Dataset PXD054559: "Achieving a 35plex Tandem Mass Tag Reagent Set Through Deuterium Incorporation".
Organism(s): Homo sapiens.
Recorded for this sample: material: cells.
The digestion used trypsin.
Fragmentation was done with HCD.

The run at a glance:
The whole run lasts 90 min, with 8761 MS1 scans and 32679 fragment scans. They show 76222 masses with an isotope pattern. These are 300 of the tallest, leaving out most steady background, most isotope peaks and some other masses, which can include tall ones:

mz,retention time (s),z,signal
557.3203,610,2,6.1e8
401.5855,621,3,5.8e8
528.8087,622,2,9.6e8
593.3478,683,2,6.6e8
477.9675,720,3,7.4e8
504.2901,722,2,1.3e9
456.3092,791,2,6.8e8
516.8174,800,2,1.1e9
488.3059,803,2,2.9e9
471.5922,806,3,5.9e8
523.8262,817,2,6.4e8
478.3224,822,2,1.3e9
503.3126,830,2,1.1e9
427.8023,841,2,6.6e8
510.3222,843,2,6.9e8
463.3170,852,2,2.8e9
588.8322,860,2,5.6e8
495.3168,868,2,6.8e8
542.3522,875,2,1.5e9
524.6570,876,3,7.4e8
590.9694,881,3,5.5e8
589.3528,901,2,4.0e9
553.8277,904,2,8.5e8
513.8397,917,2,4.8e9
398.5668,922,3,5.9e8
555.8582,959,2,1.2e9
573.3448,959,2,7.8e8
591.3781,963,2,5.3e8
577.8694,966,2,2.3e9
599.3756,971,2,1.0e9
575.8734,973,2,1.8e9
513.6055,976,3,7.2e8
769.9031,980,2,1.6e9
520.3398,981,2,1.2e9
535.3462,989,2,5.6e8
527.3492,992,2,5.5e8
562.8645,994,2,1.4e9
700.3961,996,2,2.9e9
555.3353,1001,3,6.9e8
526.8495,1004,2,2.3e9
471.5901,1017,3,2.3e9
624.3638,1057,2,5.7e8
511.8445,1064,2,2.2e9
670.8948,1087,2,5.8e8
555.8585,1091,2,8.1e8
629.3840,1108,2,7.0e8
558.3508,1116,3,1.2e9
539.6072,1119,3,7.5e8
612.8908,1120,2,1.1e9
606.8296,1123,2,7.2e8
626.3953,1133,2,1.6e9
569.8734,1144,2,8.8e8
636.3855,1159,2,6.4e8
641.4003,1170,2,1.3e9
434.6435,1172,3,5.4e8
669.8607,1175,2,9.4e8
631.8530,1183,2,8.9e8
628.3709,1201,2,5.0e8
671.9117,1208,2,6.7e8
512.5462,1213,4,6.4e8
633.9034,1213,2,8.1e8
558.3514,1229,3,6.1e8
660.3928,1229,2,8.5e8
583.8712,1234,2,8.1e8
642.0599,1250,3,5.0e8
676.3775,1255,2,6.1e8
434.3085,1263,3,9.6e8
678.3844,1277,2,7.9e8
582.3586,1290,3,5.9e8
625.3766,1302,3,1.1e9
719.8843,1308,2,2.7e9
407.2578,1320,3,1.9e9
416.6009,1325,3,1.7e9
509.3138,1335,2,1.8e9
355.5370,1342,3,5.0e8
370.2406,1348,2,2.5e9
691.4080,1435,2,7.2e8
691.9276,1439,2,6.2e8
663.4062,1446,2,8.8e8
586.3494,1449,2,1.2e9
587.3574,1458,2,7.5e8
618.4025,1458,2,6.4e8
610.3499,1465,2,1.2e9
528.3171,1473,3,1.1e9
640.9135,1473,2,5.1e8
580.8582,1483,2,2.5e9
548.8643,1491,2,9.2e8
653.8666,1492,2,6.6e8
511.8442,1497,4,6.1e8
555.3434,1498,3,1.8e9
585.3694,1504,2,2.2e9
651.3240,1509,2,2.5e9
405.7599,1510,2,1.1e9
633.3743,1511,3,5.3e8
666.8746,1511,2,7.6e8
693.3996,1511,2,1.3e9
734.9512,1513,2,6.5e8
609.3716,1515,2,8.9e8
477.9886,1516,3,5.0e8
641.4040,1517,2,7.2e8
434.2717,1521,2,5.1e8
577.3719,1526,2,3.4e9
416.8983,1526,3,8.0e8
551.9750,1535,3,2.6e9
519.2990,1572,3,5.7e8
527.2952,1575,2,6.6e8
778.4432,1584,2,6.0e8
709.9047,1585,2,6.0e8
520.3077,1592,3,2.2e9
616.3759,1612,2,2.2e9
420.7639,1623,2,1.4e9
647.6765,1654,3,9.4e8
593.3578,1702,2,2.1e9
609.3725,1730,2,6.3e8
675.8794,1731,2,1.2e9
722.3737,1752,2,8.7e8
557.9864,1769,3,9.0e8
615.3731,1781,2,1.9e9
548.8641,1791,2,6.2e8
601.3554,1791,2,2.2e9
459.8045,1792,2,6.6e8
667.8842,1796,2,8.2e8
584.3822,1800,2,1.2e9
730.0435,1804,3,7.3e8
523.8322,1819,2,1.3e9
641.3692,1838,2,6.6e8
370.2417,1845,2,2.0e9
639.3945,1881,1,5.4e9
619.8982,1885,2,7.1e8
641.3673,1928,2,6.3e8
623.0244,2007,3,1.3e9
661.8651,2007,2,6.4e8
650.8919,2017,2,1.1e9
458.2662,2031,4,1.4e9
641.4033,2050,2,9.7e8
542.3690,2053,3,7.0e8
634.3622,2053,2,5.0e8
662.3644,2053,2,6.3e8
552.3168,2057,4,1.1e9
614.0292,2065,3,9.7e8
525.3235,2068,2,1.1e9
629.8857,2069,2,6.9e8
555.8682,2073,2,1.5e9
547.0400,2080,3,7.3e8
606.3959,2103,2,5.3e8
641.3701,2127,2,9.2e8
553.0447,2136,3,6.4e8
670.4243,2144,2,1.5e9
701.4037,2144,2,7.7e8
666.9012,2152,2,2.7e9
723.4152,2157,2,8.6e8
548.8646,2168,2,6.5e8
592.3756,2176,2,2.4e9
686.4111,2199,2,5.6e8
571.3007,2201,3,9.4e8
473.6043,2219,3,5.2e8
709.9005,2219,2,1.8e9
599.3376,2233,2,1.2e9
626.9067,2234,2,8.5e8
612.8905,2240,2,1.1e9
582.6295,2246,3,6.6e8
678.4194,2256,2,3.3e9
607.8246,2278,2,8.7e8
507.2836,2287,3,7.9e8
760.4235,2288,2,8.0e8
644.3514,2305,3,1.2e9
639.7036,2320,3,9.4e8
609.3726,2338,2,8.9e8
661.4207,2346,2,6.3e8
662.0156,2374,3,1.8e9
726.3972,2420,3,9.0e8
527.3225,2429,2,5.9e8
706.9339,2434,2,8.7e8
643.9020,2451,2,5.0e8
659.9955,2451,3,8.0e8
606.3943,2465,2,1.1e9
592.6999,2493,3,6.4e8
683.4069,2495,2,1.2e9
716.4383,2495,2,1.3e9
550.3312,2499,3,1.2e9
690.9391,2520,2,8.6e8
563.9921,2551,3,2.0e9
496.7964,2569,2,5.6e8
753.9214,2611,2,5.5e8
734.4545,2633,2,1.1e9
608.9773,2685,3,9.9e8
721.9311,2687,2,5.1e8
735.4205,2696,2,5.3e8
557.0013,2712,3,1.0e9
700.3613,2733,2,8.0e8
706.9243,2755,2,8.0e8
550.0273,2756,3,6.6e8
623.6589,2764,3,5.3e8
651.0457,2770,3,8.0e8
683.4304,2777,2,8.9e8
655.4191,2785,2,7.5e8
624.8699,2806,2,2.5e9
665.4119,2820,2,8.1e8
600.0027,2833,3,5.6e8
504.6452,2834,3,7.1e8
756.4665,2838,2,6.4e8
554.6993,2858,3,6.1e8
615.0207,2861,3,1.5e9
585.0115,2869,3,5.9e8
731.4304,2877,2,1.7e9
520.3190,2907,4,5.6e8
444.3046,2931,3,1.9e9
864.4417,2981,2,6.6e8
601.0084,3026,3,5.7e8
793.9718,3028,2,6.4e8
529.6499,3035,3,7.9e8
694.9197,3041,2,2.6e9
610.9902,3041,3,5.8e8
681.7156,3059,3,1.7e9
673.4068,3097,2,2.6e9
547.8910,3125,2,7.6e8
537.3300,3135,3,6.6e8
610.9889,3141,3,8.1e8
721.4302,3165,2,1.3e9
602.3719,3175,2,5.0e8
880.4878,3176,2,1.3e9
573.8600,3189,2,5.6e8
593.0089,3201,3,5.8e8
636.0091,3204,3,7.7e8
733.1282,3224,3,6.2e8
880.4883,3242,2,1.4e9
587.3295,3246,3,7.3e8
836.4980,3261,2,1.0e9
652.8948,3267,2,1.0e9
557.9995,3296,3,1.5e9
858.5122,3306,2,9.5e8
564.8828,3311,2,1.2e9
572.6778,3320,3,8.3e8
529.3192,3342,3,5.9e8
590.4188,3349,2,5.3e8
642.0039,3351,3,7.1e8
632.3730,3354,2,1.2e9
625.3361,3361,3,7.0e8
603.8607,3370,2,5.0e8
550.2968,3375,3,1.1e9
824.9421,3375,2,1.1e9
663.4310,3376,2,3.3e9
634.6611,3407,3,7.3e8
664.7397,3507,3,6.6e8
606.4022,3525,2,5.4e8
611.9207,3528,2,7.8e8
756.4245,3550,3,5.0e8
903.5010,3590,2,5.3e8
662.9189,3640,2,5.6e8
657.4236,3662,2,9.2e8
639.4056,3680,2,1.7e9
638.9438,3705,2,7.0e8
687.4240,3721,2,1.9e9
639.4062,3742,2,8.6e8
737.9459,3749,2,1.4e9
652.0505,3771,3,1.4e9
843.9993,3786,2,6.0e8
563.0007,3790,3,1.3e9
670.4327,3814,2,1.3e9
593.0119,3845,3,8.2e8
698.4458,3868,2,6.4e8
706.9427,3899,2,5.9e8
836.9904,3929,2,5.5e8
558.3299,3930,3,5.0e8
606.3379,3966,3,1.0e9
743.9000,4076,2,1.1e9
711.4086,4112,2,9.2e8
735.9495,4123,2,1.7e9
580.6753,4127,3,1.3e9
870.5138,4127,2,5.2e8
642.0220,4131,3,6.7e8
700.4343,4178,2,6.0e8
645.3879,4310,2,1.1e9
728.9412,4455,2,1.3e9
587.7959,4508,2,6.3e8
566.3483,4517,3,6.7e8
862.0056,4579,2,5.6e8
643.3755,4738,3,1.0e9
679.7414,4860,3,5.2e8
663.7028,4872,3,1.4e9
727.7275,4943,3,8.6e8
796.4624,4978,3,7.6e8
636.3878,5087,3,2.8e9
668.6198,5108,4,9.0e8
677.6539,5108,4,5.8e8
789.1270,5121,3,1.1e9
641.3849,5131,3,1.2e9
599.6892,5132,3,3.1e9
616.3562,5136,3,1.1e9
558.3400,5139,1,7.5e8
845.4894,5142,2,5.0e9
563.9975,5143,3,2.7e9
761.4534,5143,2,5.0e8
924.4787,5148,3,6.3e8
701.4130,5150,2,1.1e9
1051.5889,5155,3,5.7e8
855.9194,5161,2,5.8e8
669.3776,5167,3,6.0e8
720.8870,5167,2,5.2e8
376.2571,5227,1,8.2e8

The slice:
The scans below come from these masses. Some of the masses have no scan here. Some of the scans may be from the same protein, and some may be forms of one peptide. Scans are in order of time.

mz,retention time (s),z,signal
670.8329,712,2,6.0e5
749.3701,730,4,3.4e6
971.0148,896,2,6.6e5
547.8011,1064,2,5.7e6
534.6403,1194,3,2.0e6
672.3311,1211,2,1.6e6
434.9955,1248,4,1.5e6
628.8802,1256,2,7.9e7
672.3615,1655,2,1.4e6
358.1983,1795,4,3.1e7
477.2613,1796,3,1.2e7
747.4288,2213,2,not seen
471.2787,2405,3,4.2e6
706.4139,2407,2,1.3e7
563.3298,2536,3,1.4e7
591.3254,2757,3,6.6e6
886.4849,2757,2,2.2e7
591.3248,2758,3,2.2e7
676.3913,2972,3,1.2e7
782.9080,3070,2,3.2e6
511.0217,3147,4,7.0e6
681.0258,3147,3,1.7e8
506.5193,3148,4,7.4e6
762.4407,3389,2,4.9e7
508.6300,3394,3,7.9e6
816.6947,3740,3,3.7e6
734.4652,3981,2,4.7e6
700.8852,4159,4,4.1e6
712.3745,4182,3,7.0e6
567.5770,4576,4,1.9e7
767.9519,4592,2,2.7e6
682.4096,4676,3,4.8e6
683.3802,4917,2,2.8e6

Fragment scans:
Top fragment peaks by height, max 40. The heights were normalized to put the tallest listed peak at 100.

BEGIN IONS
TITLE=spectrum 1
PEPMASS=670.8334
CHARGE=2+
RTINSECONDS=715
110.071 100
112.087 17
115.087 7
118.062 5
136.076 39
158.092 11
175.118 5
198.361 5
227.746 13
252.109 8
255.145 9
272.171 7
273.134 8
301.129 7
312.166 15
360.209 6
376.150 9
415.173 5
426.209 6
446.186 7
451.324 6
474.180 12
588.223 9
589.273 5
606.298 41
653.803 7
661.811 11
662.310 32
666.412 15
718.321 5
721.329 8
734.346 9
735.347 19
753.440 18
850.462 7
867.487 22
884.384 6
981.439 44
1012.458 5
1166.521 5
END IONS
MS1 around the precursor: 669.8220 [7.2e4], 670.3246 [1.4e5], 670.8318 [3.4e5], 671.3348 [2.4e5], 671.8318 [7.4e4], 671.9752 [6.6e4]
What each peak is: 451.324 [y1], 666.412 [y3], 753.440 [y4], 867.487 [y5], 474.180 [b3], 588.223 [b4], 850.462 [y5-NH3], 446.186 [a3], 252.109 [internal HN], 273.134 [internal YH-CO], 301.129 [internal YH], 415.173 [internal YHN], 110.071 [H immonium], 136.076 [Y immonium]
Plausible peptides:
1) [Acetyl]-MYHNSSQK[TMTpro] [0.95]
From: Cyclin-H (CCNH, P51946)

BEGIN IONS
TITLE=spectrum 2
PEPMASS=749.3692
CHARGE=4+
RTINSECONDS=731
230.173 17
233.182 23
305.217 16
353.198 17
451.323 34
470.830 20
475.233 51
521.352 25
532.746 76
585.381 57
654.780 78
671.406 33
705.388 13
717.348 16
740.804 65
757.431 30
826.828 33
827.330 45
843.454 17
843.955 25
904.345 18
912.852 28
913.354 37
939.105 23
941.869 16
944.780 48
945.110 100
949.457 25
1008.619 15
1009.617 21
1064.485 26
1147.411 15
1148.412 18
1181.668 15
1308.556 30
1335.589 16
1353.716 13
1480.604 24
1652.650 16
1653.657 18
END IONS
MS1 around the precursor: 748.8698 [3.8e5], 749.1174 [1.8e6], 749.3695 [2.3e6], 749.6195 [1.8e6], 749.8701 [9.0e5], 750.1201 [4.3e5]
What each peak is: 451.323 [y1], 470.830 [y3++], 521.352 [y4++], 585.381 [y6++], 671.406 [y8++], 757.431 [y10++], 843.454 [y12++], 705.388 [b3], 353.198 [b3++], 949.457 [b5], 475.233 [b5++], 1064.485 [b6], 532.746 [b6++], 1308.556 [b8], 654.780 [b8++], 1480.604 [b10], 740.804 [b10++], 1652.650 [b12], 826.828 [b12++], 912.852 [b14++], 904.345 [b14-NH3++], 305.217 [tag ion], 827.330 [b12++ 13C], 843.955 [y12++ 13C], 913.354 [b14++ 13C], 1653.657 [b12 13C]
Plausible peptides:
1) [TMTpro]-ERDEDDEDGDGDGDGATGK[TMTpro]K[TMTpro] selected as M+1 [0.99]
From: Methionine aminopeptidase 2 (METAP2, P50579)

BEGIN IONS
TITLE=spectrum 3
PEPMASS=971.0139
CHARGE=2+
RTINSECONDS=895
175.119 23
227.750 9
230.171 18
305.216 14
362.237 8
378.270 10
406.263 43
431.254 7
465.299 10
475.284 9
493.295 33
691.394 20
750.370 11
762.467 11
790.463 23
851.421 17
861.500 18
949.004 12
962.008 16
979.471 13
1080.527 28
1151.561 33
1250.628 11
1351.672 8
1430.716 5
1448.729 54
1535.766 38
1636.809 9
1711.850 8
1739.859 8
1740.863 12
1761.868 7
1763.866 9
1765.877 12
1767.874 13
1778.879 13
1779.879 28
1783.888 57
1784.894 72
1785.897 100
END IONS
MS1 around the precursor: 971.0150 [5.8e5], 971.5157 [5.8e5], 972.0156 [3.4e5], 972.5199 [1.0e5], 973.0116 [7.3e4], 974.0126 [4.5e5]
What each peak is: 175.119 [y1], 750.370 [y8], 851.421 [y9], 979.471 [y10], 1080.527 [y11], 1151.561 [y12], 1250.628 [y13], 1351.672 [y14], 1448.729 [y15], 1535.766 [y16], 406.263 [b1], 493.295 [b2], 691.394 [b4], 790.463 [b5], 861.500 [b6], 1430.716 [y15-H2O], 475.284 [b2-H2O], 378.270 [a1], 465.299 [a2], 762.467 [a5], 962.008 [prec-H2O++], 305.216 [tag ion]
Plausible peptides:
1) [TMTpro]-TSPTVATQTGASATSTR [0.99]
From: Protein FAM117B (FAM117B, Q6P1L5)

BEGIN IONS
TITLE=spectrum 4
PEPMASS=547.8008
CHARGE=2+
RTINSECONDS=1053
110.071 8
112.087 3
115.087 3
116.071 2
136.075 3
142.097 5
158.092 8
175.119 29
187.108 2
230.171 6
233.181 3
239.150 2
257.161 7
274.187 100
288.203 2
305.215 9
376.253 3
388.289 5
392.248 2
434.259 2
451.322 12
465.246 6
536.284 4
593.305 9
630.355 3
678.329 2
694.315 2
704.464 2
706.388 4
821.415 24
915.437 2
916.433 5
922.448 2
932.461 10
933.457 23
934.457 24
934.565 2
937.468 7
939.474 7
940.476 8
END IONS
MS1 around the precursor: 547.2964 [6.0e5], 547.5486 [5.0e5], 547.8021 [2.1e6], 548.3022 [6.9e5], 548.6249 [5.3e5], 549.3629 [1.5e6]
What each peak is: 175.119 [y1], 274.187 [y2], 630.355 [y6], 465.246 [b1], 536.284 [b2], 593.305 [b3], 706.388 [b4], 821.415 [b5], 158.092 [y1-NH3], 257.161 [y2-NH3], 112.087 [R-NH3 immonium], 305.215 [tag ion]
Plausible peptides:
1) [TMTpro]-C[Carbamidomethyl]AGIDVR [0.99]
From: Methionine aminopeptidase 2 (METAP2, P50579)

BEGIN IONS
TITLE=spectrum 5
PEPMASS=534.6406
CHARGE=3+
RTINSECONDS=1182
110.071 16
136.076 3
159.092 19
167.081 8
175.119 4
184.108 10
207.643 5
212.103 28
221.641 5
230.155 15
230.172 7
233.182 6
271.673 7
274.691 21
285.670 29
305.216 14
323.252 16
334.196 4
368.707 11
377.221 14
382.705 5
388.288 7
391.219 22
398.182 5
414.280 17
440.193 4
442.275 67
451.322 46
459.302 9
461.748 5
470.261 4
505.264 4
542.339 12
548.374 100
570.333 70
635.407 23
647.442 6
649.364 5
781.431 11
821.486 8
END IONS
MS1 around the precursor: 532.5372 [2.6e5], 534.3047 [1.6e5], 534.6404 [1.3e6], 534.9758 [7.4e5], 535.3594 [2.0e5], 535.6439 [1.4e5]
What each peak is: 451.322 [y1], 548.374 [y2], 274.691 [y2++], 635.407 [y3], 821.486 [y4], 442.275 [b1], 221.641 [b1++], 570.333 [b2], 285.670 [b2++], 334.196 [b3++], 781.431 [b4], 391.219 [b4++], 382.705 [b4-NH3++], 414.280 [a1], 542.339 [a2], 184.108 [internal PN-CO], 212.103 [internal PN], 398.182 [internal PNW], 110.071 [H immonium], 159.092 [W immonium], 305.216 [tag ion]
Plausible peptides:
1) [TMTpro]-HQPNWSPK[TMTpro] [0.99]
From: Adenosine deaminase (ADA, P00813)

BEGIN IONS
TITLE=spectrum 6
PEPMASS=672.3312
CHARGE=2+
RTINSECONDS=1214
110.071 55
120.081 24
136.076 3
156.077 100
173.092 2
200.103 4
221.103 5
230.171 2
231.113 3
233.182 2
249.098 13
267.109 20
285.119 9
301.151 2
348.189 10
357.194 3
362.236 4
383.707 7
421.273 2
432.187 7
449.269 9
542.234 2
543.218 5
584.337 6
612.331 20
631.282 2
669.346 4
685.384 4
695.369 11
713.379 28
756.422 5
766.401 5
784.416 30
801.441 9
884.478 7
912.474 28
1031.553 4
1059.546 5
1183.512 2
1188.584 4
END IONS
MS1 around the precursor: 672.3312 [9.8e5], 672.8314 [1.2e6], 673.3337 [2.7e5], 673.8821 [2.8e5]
What each peak is: 156.077 [y1], 285.119 [y2], 432.187 [y3], 631.282 [y5], 362.236 [b1], 449.269 [b2], 612.331 [b3], 713.379 [b4], 784.416 [b5], 912.474 [b6], 1059.546 [b7], 1188.584 [b8], 267.109 [y2-H2O], 542.234 [y4-H2O], 543.218 [y4-NH3], 695.369 [b4-H2O], 766.401 [b5-H2O], 421.273 [a2], 584.337 [a3], 685.384 [a4], 756.422 [a5], 884.478 [a6], 1031.553 [a7], 173.092 [internal TA], 200.103 [internal AQ], 301.151 [internal TAQ], 110.071 [H immonium], 120.081 [F immonium], 136.076 [Y immonium]
Plausible peptides:
1) [TMTpro]-GSYTAQFEH [0.99]
From: Methionine aminopeptidase 2 (METAP2, P50579)

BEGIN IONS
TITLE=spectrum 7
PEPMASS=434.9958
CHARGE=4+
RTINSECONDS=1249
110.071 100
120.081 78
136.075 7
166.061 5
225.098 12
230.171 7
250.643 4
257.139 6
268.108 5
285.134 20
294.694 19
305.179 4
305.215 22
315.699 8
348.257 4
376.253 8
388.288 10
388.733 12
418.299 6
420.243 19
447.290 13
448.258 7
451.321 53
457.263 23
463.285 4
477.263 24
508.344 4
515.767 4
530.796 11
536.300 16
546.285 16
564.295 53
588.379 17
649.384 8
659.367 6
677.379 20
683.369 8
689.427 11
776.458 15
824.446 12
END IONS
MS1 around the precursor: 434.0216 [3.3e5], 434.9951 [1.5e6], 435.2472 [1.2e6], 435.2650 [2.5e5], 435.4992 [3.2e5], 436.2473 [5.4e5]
What each peak is: 451.321 [y1], 588.379 [y2], 294.694 [y2++], 689.427 [y3], 776.458 [y4], 388.733 [y4++], 457.263 [y5++], 305.179 [y5+++], 530.796 [y6++], 659.367 [y9++], 420.243 [b1], 477.263 [b2], 564.295 [b3], 677.379 [b4], 824.446 [b5], 448.258 [y5-H2O++], 546.285 [b3-H2O], 515.767 [b7-H2O++], 536.300 [a3], 649.384 [a4], 225.098 [internal HS], 257.139 [internal FH-CO], 285.134 [internal FH], 110.071 [H immonium], 120.081 [F immonium], 305.215 [tag ion]
Plausible peptides:
1) [TMTpro]-DGSLFHSTHK[TMTpro] [0.99]
From: Peptidyl-prolyl cis-trans isomerase FKBP14 (FKBP14, Q9NWM8)

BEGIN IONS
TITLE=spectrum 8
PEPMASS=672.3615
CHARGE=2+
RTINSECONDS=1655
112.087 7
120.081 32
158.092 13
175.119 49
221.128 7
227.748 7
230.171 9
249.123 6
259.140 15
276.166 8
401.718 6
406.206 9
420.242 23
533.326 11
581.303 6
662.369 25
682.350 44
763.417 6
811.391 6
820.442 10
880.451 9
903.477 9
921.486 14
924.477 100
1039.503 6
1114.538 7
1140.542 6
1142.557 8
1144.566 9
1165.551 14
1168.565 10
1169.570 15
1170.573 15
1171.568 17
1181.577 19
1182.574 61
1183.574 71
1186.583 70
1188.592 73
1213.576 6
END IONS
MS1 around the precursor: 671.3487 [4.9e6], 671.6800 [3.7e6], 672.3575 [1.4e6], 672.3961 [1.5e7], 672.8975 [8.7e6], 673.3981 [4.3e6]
What each peak is: 175.119 [y1], 276.166 [y2], 581.303 [y5], 682.350 [y6], 811.391 [y7], 406.206 [y7++], 924.477 [y8], 420.242 [b1], 533.326 [b2], 662.369 [b3], 763.417 [b4], 820.442 [b5], 921.486 [b6], 158.092 [y1-NH3], 259.140 [y2-NH3], 903.477 [b6-H2O], 221.128 [internal TF-CO], 249.123 [internal TF], 112.087 [R-NH3 immonium], 120.081 [F immonium]
Plausible peptides:
1) [TMTpro]-DLETGTFTR [0.99]
From: THO complex subunit 6 (THOC6, Q86W42)

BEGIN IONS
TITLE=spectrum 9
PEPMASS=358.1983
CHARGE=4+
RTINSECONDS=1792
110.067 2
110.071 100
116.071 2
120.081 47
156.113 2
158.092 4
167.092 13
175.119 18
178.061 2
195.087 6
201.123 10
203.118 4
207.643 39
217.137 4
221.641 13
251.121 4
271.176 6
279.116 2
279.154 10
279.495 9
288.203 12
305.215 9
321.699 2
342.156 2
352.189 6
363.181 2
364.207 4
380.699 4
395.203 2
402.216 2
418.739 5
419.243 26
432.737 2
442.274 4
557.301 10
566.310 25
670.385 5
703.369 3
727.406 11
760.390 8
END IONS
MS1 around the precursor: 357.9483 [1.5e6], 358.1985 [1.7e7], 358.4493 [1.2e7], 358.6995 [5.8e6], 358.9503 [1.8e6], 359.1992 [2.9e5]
What each peak is: 175.119 [y1], 288.203 [y2], 419.243 [y3], 566.310 [y4], 703.369 [y5], 352.189 [y5++], 760.390 [y6], 380.699 [y6++], 442.274 [b1], 221.641 [b1++], 557.301 [b2], 279.154 [b2++], 670.385 [b3], 727.406 [b4], 364.207 [b4++], 432.737 [b5++], 158.092 [y1-NH3], 271.176 [y2-NH3], 402.216 [y3-NH3], 167.092 [internal GH-CO], 195.087 [internal GH], 251.121 [internal FM-CO], 279.116 [internal FM], 342.156 [internal GHF], 110.071 [H immonium], 120.081 [F immonium], 305.215 [tag ion]
Plausible peptides:
1) [TMTpro]-HDLGHFMLR [0.99]
From: Flavin reductase (NADPH) (BLVRB, P30043)

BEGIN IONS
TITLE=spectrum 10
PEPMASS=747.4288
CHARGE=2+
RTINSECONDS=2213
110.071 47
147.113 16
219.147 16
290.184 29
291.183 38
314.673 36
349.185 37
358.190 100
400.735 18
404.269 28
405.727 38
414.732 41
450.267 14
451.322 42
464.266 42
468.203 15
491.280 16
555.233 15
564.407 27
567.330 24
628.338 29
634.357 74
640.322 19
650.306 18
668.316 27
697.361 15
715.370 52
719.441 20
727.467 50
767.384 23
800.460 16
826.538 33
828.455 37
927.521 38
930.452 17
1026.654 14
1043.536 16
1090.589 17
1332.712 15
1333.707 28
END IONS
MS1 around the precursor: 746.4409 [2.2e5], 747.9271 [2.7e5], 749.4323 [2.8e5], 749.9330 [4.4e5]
What each peak is: 451.322 [y1], 564.407 [y2], 727.467 [y3], 767.384 [b4], 930.452 [b5], 1043.536 [b6], 634.357 [b3-H2O]
Plausible peptides:
1) [TMTpro]-EAFDYIK[TMTpro] [0.65]
2) [TMTpro]-SEVM[Oxidation]YLK[TMTpro] [0.05]
From: Dual specificity protein phosphatase 5 (DUSP5, Q16690), if the peptide is right

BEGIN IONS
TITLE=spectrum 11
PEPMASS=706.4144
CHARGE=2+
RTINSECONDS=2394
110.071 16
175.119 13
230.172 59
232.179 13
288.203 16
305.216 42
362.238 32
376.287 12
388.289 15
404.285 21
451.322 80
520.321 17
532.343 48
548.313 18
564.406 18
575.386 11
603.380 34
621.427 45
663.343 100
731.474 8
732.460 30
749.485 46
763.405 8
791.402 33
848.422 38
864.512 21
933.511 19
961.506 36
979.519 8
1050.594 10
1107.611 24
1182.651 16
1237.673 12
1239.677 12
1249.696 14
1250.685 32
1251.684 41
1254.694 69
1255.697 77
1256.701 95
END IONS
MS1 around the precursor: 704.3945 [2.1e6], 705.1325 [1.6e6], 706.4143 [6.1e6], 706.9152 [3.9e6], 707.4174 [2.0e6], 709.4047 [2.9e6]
What each peak is: 451.322 [y1], 564.406 [y2], 621.427 [y3], 749.485 [y4], 864.512 [y5], 1050.594 [y6], 362.238 [b1], 548.313 [b2], 663.343 [b3], 791.402 [b4], 848.422 [b5], 961.506 [b6], 731.474 [y4-H2O], 732.460 [y4-NH3], 520.321 [a2], 763.405 [a4], 933.511 [a6], 305.216 [tag ion]
Plausible peptides:
1) [TMTpro]-GWDQGLK[TMTpro] [0.99]
From: Peptidyl-prolyl cis-trans isomerase FKBP14 (FKBP14, Q9NWM8)

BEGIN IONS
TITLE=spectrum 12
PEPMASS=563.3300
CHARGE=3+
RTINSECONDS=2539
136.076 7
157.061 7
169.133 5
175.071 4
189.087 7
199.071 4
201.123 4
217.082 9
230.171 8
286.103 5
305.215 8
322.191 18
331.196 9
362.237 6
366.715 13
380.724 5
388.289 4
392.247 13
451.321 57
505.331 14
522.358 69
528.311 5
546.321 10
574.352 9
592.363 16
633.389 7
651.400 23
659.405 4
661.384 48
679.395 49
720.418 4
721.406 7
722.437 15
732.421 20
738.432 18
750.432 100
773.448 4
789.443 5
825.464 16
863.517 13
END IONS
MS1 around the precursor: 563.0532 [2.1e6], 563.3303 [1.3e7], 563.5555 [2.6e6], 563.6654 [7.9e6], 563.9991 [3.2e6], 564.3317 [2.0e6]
What each peak is: 451.321 [y1], 522.358 [y2], 651.400 [y3], 738.432 [y4], 825.464 [y5], 392.247 [b1], 505.331 [b2], 592.363 [b3], 679.395 [b4], 750.432 [b5], 863.517 [b6], 633.389 [y3-H2O], 720.418 [y4-H2O], 721.406 [y4-NH3], 574.352 [b3-H2O], 661.384 [b4-H2O], 732.421 [b5-H2O], 722.437 [a5], 157.061 [internal SS-H2O], 175.071 [internal SS], 189.087 [internal SE-CO], 199.071 [internal SE-H2O], 201.123 [internal LS], 217.082 [internal SE], 305.215 [tag ion]
Plausible peptides:
1) [TMTpro]-SLSSALSSEAK[TMTpro] [0.99]
From: THO complex subunit 6 (THOC6, Q86W42)

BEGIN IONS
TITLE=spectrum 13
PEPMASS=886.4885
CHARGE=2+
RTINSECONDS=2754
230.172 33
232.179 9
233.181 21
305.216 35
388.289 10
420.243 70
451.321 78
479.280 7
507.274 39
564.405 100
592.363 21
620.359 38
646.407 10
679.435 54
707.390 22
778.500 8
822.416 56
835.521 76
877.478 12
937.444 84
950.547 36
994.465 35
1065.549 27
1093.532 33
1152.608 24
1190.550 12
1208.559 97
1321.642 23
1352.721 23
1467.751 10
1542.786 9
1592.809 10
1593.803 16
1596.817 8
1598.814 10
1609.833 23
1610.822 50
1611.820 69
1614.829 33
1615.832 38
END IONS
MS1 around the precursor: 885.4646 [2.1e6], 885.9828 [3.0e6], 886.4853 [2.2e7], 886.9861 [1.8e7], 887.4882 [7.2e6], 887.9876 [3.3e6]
What each peak is: 451.321 [y1], 564.405 [y2], 679.435 [y3], 778.500 [y4], 835.521 [y5], 950.547 [y6], 1152.608 [y8], 1352.721 [y10], 420.243 [b1], 507.274 [b2], 620.359 [b3], 707.390 [b4], 822.416 [b5], 937.444 [b6], 994.465 [b7], 1093.532 [b8], 1208.559 [b9], 1321.642 [b10], 1190.550 [b9-H2O], 479.280 [a2], 592.363 [a3], 877.478 [prec-H2O++], 305.216 [tag ion]
Plausible peptides:
1) [TMTpro]-DSLSDDGVDLK[TMTpro] [0.90]
From: Tyrosine-protein kinase Lyn (LYN, P07948)

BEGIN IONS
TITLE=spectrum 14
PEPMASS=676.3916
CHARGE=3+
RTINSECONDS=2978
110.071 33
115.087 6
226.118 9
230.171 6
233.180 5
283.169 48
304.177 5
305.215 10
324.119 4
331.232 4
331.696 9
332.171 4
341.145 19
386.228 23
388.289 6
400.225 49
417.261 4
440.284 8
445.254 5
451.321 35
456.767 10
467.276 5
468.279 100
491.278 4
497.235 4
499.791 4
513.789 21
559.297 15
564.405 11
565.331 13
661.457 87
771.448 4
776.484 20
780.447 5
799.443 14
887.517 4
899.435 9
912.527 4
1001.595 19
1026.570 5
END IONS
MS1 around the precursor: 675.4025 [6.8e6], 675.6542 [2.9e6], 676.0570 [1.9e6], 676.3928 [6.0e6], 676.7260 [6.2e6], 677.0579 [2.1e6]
What each peak is: 451.321 [y1], 564.405 [y2], 661.457 [y3], 331.232 [y3++], 776.484 [y4], 1001.595 [y6], 780.447 [y11++], 468.279 [b1], 565.331 [b2], 799.443 [b4], 400.225 [b4++], 912.527 [b5], 456.767 [b5++], 1026.570 [b6], 513.789 [b6++], 887.517 [y5-NH3], 771.448 [y11-H2O++], 440.284 [a1], 226.118 [internal PQ], 332.171 [internal PPH], 341.145 [internal PQD], 445.254 [internal PPHL], 559.297 [internal PPHLN], 110.071 [H immonium], 305.215 [tag ion]
Plausible peptides:
1) [TMTpro]-YPPHLNPQDPLK[TMTpro] [0.99]
From: Nuclear factor 1 C-type (NFIC, P08651)

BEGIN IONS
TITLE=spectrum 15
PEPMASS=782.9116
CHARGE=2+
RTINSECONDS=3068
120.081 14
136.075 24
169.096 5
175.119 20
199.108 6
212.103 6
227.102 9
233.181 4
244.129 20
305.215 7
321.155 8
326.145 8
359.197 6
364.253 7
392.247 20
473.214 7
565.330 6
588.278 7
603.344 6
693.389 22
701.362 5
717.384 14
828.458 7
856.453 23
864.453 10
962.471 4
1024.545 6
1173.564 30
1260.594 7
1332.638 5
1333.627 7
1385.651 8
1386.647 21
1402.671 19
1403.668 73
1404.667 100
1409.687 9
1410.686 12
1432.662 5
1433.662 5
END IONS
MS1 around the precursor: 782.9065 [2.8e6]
What each peak is: 175.119 [y1], 588.278 [y4], 701.362 [y5], 962.471 [y7], 1173.564 [y9], 392.247 [b1], 603.344 [b3], 717.384 [b4], 864.453 [b5], 321.155 [y2-NH3], 364.253 [a1], 326.145 [internal PNN], 473.214 [internal PNNF], 120.081 [F immonium], 136.075 [Y immonium], 305.215 [tag ion]
Plausible peptides:
1) [TMTpro]-SPNNFLSYYR [0.99]
From: G1/S-specific cyclin-D1 (CCND1, P24385)

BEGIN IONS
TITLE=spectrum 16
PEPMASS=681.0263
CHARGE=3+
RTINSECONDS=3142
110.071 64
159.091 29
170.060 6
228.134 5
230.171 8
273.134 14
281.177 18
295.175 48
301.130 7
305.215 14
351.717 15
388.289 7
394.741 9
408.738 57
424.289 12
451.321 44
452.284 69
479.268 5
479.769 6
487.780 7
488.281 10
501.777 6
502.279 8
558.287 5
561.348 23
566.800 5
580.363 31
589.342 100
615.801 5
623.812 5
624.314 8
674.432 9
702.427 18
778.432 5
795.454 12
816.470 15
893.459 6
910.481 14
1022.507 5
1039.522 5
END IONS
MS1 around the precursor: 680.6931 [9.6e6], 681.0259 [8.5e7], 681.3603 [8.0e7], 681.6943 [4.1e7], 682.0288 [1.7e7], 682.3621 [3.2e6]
What each peak is: 451.321 [y1], 580.363 [y2], 795.454 [y4], 910.481 [y5], 1039.522 [y6], 452.284 [b1], 589.342 [b2], 295.175 [b2++], 702.427 [b3], 351.717 [b3++], 816.470 [b4], 408.738 [b4++], 501.777 [b5++], 623.812 [b7++], 778.432 [y4-NH3], 893.459 [y5-NH3], 1022.507 [y6-NH3], 424.289 [a1], 561.348 [a2], 674.432 [a3], 228.134 [internal IN], 273.134 [internal NW-CO], 301.130 [internal NW], 110.071 [H immonium], 159.091 [W immonium], 305.215 [tag ion], 502.279 [b5++ 13C]
Plausible peptides:
1) [TMTpro]-FHINWEDNTEK[TMTpro] [0.99]
From: Histone chaperone ASF1A (ASF1A, Q9Y294)

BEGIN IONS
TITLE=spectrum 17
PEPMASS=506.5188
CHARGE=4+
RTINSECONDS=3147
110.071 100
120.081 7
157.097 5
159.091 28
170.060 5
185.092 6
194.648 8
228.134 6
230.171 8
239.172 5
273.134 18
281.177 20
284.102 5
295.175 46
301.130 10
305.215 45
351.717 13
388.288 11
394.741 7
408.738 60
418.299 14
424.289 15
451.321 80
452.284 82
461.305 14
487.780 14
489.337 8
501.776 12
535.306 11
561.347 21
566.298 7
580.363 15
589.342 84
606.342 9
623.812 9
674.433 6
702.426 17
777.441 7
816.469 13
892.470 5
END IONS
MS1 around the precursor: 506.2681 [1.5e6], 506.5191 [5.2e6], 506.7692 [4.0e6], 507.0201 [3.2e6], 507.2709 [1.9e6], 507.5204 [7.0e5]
Relative to scan 16, the neutral mass is about 18.01 Da lighter. Shared peaks include that scan's b3, b3++, b4, b4++, b5++, b7++, y1 and y2. Moved by the same mass: scan 16's y4 to 777.441, y5 to 892.470.
What each peak is: 451.321 [y1], 580.363 [y2], 777.441 [y4], 892.470 [y5], 452.284 [b1], 589.342 [b2], 295.175 [b2++], 702.426 [b3], 351.717 [b3++], 816.469 [b4], 408.738 [b4++], 501.776 [b5++], 566.298 [b6++], 623.812 [b7++], 424.289 [a1], 561.347 [a2], 674.433 [a3], 228.134 [internal IN], 273.134 [internal NW-CO], 301.130 [internal NW], 110.071 [H immonium], 120.081 [F immonium], 159.091 [W immonium], 305.215 [tag ion]
Plausible peptides:
1) [TMTpro]-FHINWEDNT[Dehydrated]EK[TMTpro] [0.85]
From: Histone chaperone ASF1A (ASF1A, Q9Y294)

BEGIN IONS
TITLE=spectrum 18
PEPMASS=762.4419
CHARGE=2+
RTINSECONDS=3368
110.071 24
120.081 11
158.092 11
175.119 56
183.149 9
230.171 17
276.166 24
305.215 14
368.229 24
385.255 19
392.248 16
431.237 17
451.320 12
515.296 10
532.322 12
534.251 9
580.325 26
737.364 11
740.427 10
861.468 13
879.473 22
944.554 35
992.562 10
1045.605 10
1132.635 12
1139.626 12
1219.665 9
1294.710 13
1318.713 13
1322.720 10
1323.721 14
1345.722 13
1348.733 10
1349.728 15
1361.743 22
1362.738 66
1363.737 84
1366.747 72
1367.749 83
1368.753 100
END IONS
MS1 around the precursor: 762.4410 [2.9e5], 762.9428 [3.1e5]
What each peak is: 175.119 [y1], 385.255 [y3], 532.322 [y4], 944.554 [y8], 1045.605 [y9], 1132.635 [y10], 392.248 [b1], 580.325 [b3], 879.473 [b6], 992.562 [b7], 1139.626 [b8], 158.092 [y1-NH3], 368.229 [y3-NH3], 515.296 [y4-NH3], 861.468 [b6-H2O], 120.081 [F immonium], 305.215 [tag ion]
Plausible peptides:
1) [TMTpro]-SSTPTTIFPIR [0.99]
From: THO complex subunit 6 (THOC6, Q86W42)

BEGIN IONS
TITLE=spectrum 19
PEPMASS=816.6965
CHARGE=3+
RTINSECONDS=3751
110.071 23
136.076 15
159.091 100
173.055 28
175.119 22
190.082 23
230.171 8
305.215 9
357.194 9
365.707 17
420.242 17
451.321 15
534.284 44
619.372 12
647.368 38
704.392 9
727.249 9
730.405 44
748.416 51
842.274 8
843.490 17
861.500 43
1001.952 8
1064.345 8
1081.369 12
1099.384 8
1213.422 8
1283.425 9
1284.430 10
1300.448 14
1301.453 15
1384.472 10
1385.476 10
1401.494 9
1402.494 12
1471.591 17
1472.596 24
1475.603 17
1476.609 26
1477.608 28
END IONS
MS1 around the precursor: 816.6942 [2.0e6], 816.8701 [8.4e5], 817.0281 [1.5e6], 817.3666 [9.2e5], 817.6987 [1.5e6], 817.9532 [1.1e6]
What each peak is: 190.082 [y2], 727.249 [y7], 842.274 [y8], 1213.422 [y11], 1300.448 [y12], 1401.494 [y13], 420.242 [b1], 534.284 [b2], 647.368 [b3], 748.416 [b4], 861.500 [b5], 173.055 [y2-NH3], 1081.369 [y10-NH3], 1283.425 [y12-NH3], 1384.472 [y13-NH3], 730.405 [b4-H2O], 843.490 [b5-H2O], 619.372 [a3], 159.091 [W immonium], 305.215 [tag ion], 1284.430 [y12-NH3 13C], 1301.453 [y12 13C], 1385.476 [y13-NH3 13C], 1402.494 [y13 13C]
Plausible peptides:
1) [TMTpro]-DNLTLWTSDQQDEEAGEGN with a sodium ion in place of a proton (+21.982 Da) (unlocalised) [0.90]
From: 14-3-3 protein eta (YWHAH, Q04917)

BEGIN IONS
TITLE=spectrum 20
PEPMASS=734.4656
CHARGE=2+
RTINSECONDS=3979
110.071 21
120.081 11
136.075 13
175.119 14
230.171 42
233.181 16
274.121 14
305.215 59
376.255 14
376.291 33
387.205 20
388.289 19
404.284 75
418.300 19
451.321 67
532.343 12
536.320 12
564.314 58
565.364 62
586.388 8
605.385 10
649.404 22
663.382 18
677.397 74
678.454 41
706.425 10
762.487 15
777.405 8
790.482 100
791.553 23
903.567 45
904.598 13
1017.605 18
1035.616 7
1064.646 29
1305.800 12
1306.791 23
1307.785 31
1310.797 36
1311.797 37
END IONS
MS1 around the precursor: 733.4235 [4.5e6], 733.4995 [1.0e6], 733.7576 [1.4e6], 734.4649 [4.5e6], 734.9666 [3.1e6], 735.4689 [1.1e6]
What each peak is: 451.321 [y1], 565.364 [y2], 678.454 [y3], 1064.646 [y6], 404.284 [b1], 564.314 [b2], 677.397 [b3], 790.482 [b4], 903.567 [b5], 1017.605 [b6], 376.291 [a1], 536.320 [a2], 649.404 [a3], 762.487 [a4], 274.121 [internal C[Carbamidomethyl]L], 387.205 [internal C[Carbamidomethyl]LL], 305.215 [tag ion]
Plausible peptides:
1) [TMTpro]-VC[Carbamidomethyl]LLINK[TMTpro] [0.60]
2) [TMTpro]-VC[Carbamidomethyl]LLLNK[TMTpro] [0.35]
From: Condensin complex subunit 3 (NCAPG, Q9BPX3) (or a close relative)

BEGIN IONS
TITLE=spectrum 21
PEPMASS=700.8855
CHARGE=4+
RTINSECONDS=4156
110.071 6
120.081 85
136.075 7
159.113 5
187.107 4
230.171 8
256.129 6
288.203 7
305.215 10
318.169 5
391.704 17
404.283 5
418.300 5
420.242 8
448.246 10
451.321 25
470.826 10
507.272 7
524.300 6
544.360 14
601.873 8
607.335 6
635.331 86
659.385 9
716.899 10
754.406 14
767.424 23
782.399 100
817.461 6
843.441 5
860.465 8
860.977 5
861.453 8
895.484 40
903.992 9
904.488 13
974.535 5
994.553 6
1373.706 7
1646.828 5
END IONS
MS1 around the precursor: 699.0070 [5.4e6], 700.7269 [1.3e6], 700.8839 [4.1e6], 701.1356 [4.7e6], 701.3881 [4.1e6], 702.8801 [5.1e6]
What each peak is: 451.321 [y1], 470.826 [y3++], 544.360 [y4++], 601.873 [y5++], 659.385 [y6++], 716.899 [y7++], 767.424 [y8++], 903.992 [y11++], 420.242 [b1], 507.272 [b2], 635.331 [b3], 782.399 [b4], 895.484 [b5], 994.553 [b6], 607.335 [a3], 754.406 [a4], 159.113 [internal VS-CO], 187.107 [internal VS], 120.081 [F immonium], 305.215 [tag ion], 904.488 [y11++ 13C]
Plausible peptides:
1) [TMTpro]-DSQFLVSSVTDDDFGK[TMTpro]K[TMTpro] [0.99]
From: NF-X1-type zinc finger protein NFXL1 (NFXL1, Q6ZNB6)

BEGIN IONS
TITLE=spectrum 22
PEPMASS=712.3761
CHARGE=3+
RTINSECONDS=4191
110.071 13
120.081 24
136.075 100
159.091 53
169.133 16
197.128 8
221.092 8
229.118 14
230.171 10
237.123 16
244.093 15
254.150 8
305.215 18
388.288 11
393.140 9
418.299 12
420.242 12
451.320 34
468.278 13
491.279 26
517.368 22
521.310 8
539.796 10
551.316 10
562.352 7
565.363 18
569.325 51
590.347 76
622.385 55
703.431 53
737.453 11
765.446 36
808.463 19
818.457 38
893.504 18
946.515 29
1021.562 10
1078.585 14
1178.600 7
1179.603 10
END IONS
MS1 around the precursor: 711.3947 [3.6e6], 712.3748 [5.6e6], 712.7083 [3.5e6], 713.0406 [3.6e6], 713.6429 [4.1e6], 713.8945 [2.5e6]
What each peak is: 451.320 [y1], 565.363 [y2], 622.385 [y3], 808.463 [y4], 420.242 [b1], 491.279 [b2], 590.347 [b3], 703.431 [b4], 818.457 [b5], 946.515 [b6], 1178.600 [b8-H2O], 562.352 [a3], 229.118 [internal LD], 244.093 [internal DQ], 136.075 [Y immonium], 159.091 [W immonium], 305.215 [tag ion]
Plausible peptides:
1) [TMTpro]-DAVLDQYSMWGNK[TMTpro] [0.99]
From: Ubiquitin carboxyl-terminal hydrolase MINDY-3 (MINDY3, Q9H8M7)

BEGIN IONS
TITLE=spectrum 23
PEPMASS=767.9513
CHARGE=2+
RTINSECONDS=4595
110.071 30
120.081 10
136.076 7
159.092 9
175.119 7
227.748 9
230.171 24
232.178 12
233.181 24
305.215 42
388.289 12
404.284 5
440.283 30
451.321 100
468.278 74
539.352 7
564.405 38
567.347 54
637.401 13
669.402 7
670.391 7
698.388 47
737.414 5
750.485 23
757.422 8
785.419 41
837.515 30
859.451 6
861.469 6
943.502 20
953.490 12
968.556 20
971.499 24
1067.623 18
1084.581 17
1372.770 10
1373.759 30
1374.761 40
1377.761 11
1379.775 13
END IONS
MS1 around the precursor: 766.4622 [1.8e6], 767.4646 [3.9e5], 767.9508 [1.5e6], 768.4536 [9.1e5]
What each peak is: 451.321 [y1], 564.405 [y2], 750.485 [y3], 837.515 [y4], 968.556 [y5], 1067.623 [y6], 468.278 [b1], 567.347 [b2], 698.388 [b3], 785.419 [b4], 971.499 [b5], 1084.581 [b6], 953.490 [b5-H2O], 440.283 [a1], 539.352 [a2], 670.391 [a3], 757.422 [a4], 943.502 [a5], 136.076 [Y immonium], 159.092 [W immonium], 305.215 [tag ion]
Plausible peptides:
1) [TMTpro]-YVMSWIK[TMTpro] [0.99]
From: Methionine aminopeptidase 2 (METAP2, P50579)

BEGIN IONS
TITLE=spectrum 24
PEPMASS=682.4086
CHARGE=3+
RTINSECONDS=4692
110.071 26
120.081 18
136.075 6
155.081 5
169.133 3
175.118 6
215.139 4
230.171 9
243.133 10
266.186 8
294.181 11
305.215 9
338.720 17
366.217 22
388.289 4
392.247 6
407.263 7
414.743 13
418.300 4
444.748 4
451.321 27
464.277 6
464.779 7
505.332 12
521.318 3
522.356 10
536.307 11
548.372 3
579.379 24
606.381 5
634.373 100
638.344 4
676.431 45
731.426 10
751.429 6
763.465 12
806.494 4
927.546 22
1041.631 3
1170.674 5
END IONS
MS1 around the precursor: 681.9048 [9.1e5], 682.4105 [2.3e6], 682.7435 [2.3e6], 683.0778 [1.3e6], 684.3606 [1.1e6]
What each peak is: 451.321 [y1], 522.356 [y2], 579.379 [y3], 676.431 [y4], 338.720 [y4++], 763.465 [y5], 392.247 [b1], 505.332 [b2], 634.373 [b3], 731.426 [b4], 927.546 [b6], 606.381 [a3], 155.081 [internal PG], 215.139 [internal LE-CO], 243.133 [internal LE], 294.181 [internal PPV], 407.263 [internal PPVL], 536.307 [internal PPVLE], 305.215 [tag ion]
Plausible peptides:
1) [TMTpro]-SLEPPVLELSPGAK[TMTpro] [0.99]
From: Lysine-specific demethylase 5A (KDM5A, P29375)

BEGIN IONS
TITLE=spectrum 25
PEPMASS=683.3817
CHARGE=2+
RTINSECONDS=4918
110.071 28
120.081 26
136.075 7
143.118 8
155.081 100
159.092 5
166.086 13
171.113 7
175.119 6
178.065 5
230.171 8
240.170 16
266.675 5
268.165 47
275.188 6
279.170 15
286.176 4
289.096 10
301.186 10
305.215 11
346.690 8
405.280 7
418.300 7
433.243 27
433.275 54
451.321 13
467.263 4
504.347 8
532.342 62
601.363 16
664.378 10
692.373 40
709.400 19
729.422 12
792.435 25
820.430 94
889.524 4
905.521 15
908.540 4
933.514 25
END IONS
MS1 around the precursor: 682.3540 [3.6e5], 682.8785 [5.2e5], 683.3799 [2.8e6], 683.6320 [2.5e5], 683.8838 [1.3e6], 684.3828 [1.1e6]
What each peak is: 166.086 [y1], 279.170 [y2], 433.243 [y4], 433.275 [b1], 532.342 [b2], 692.373 [b3], 820.430 [b4], 933.514 [b5], 405.280 [a1], 504.347 [a2], 664.378 [a3], 792.435 [a4], 905.521 [a5], 143.118 [internal GL-CO], 155.081 [internal PG], 171.113 [internal GL], 268.165 [internal LPG], 289.096 [internal C[Carbamidomethyl]Q], 120.081 [F immonium], 305.215 [tag ion]
Plausible peptides:
1) [TMTpro]-QVC[Carbamidomethyl]QLPGLF [0.99]
From: Mitochondrial carrier homolog 2 (MTCH2, Q9Y6C9)

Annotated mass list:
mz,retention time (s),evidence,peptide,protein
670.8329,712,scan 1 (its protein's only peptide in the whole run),[Acetyl]-MYHNSSQK[TMTpro],CCNH (rests on one peptide)
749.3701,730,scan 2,[TMTpro]-ERDEDDEDGDGDGDGATGK[TMTpro]K[TMTpro] selected as M+1,METAP2
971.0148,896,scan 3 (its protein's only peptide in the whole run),[TMTpro]-TSPTVATQTGASATSTR,FAM117B (rests on one peptide)
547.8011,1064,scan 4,[TMTpro]-C[Carbamidomethyl]AGIDVR,METAP2
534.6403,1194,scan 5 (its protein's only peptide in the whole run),[TMTpro]-HQPNWSPK[TMTpro],ADA (rests on one peptide)
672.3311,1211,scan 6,[TMTpro]-GSYTAQFEH,METAP2
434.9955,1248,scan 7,[TMTpro]-DGSLFHSTHK[TMTpro],FKBP14
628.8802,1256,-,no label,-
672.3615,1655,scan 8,[TMTpro]-DLETGTFTR,THOC6
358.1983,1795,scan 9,[TMTpro]-HDLGHFMLR,BLVRB
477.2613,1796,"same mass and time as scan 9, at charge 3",[TMTpro]-HDLGHFMLR,BLVRB
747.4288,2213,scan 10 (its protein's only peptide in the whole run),[TMTpro]-EAFDYIK[TMTpro] (uncertain),"DUSP5, if the peptide is right (rests on one peptide)"
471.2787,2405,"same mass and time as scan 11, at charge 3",[TMTpro]-GWDQGLK[TMTpro],FKBP14
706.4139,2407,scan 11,[TMTpro]-GWDQGLK[TMTpro],FKBP14
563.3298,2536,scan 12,[TMTpro]-SLSSALSSEAK[TMTpro],THOC6
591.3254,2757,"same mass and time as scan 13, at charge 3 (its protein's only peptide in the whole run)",[TMTpro]-DSLSDDGVDLK[TMTpro],LYN (rests on one peptide)
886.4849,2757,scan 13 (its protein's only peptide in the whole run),[TMTpro]-DSLSDDGVDLK[TMTpro],LYN (rests on one peptide)
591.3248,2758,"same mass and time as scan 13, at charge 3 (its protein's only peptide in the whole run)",[TMTpro]-DSLSDDGVDLK[TMTpro],LYN (rests on one peptide)
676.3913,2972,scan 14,[TMTpro]-YPPHLNPQDPLK[TMTpro],NFIC
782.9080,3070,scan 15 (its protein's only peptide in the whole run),[TMTpro]-SPNNFLSYYR,CCND1 (rests on one peptide)
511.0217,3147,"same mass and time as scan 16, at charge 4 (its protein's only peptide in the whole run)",[TMTpro]-FHINWEDNTEK[TMTpro],ASF1A (rests on one peptide)
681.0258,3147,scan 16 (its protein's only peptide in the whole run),[TMTpro]-FHINWEDNTEK[TMTpro],ASF1A (rests on one peptide)
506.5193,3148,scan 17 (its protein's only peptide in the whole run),[TMTpro]-FHINWEDNT[Dehydrated]EK[TMTpro],ASF1A (rests on one peptide)
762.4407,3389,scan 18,[TMTpro]-SSTPTTIFPIR,THOC6
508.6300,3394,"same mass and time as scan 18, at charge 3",[TMTpro]-SSTPTTIFPIR,THOC6
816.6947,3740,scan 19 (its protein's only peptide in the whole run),"[TMTpro]-DNLTLWTSDQQDEEAGEGN and a sodium ion in place of a proton (+21.982 Da), position not fixed by the fragments",YWHAH (rests on one peptide)
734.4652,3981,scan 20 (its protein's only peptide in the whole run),[TMTpro]-VC[Carbamidomethyl]LLINK[TMTpro] (I or L uncertain),NCAPG (or a close relative) (rests on one peptide)
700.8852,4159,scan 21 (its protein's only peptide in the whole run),[TMTpro]-DSQFLVSSVTDDDFGK[TMTpro]K[TMTpro],NFXL1 (rests on one peptide)
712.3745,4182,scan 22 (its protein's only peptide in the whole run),[TMTpro]-DAVLDQYSMWGNK[TMTpro],MINDY3 (rests on one peptide)
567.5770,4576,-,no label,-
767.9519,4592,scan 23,[TMTpro]-YVMSWIK[TMTpro],METAP2
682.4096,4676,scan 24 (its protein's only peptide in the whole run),[TMTpro]-SLEPPVLELSPGAK[TMTpro],KDM5A (rests on one peptide)
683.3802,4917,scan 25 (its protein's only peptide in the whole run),[TMTpro]-QVC[Carbamidomethyl]QLPGLF,MTCH2 (rests on one peptide)

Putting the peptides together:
- Scans 2, 4, 6 and 23: 4 peptides of Methionine aminopeptidase 2 (METAP2, P50579). These scans cover residues 80-99, 182-188, 290-296 and 452-460 of its 478 residues.
- Scans 7 and 11: 2 peptides of Peptidyl-prolyl cis-trans isomerase FKBP14 (FKBP14, Q9NWM8). These scans cover residues 59-68 and 87-93 of its 211 residues.
- Scans 8, 12 and 18: 3 peptides of THO complex subunit 6 (THOC6, Q86W42). These scans cover residues 52-62, 154-162 and 248-258 of its 341 residues.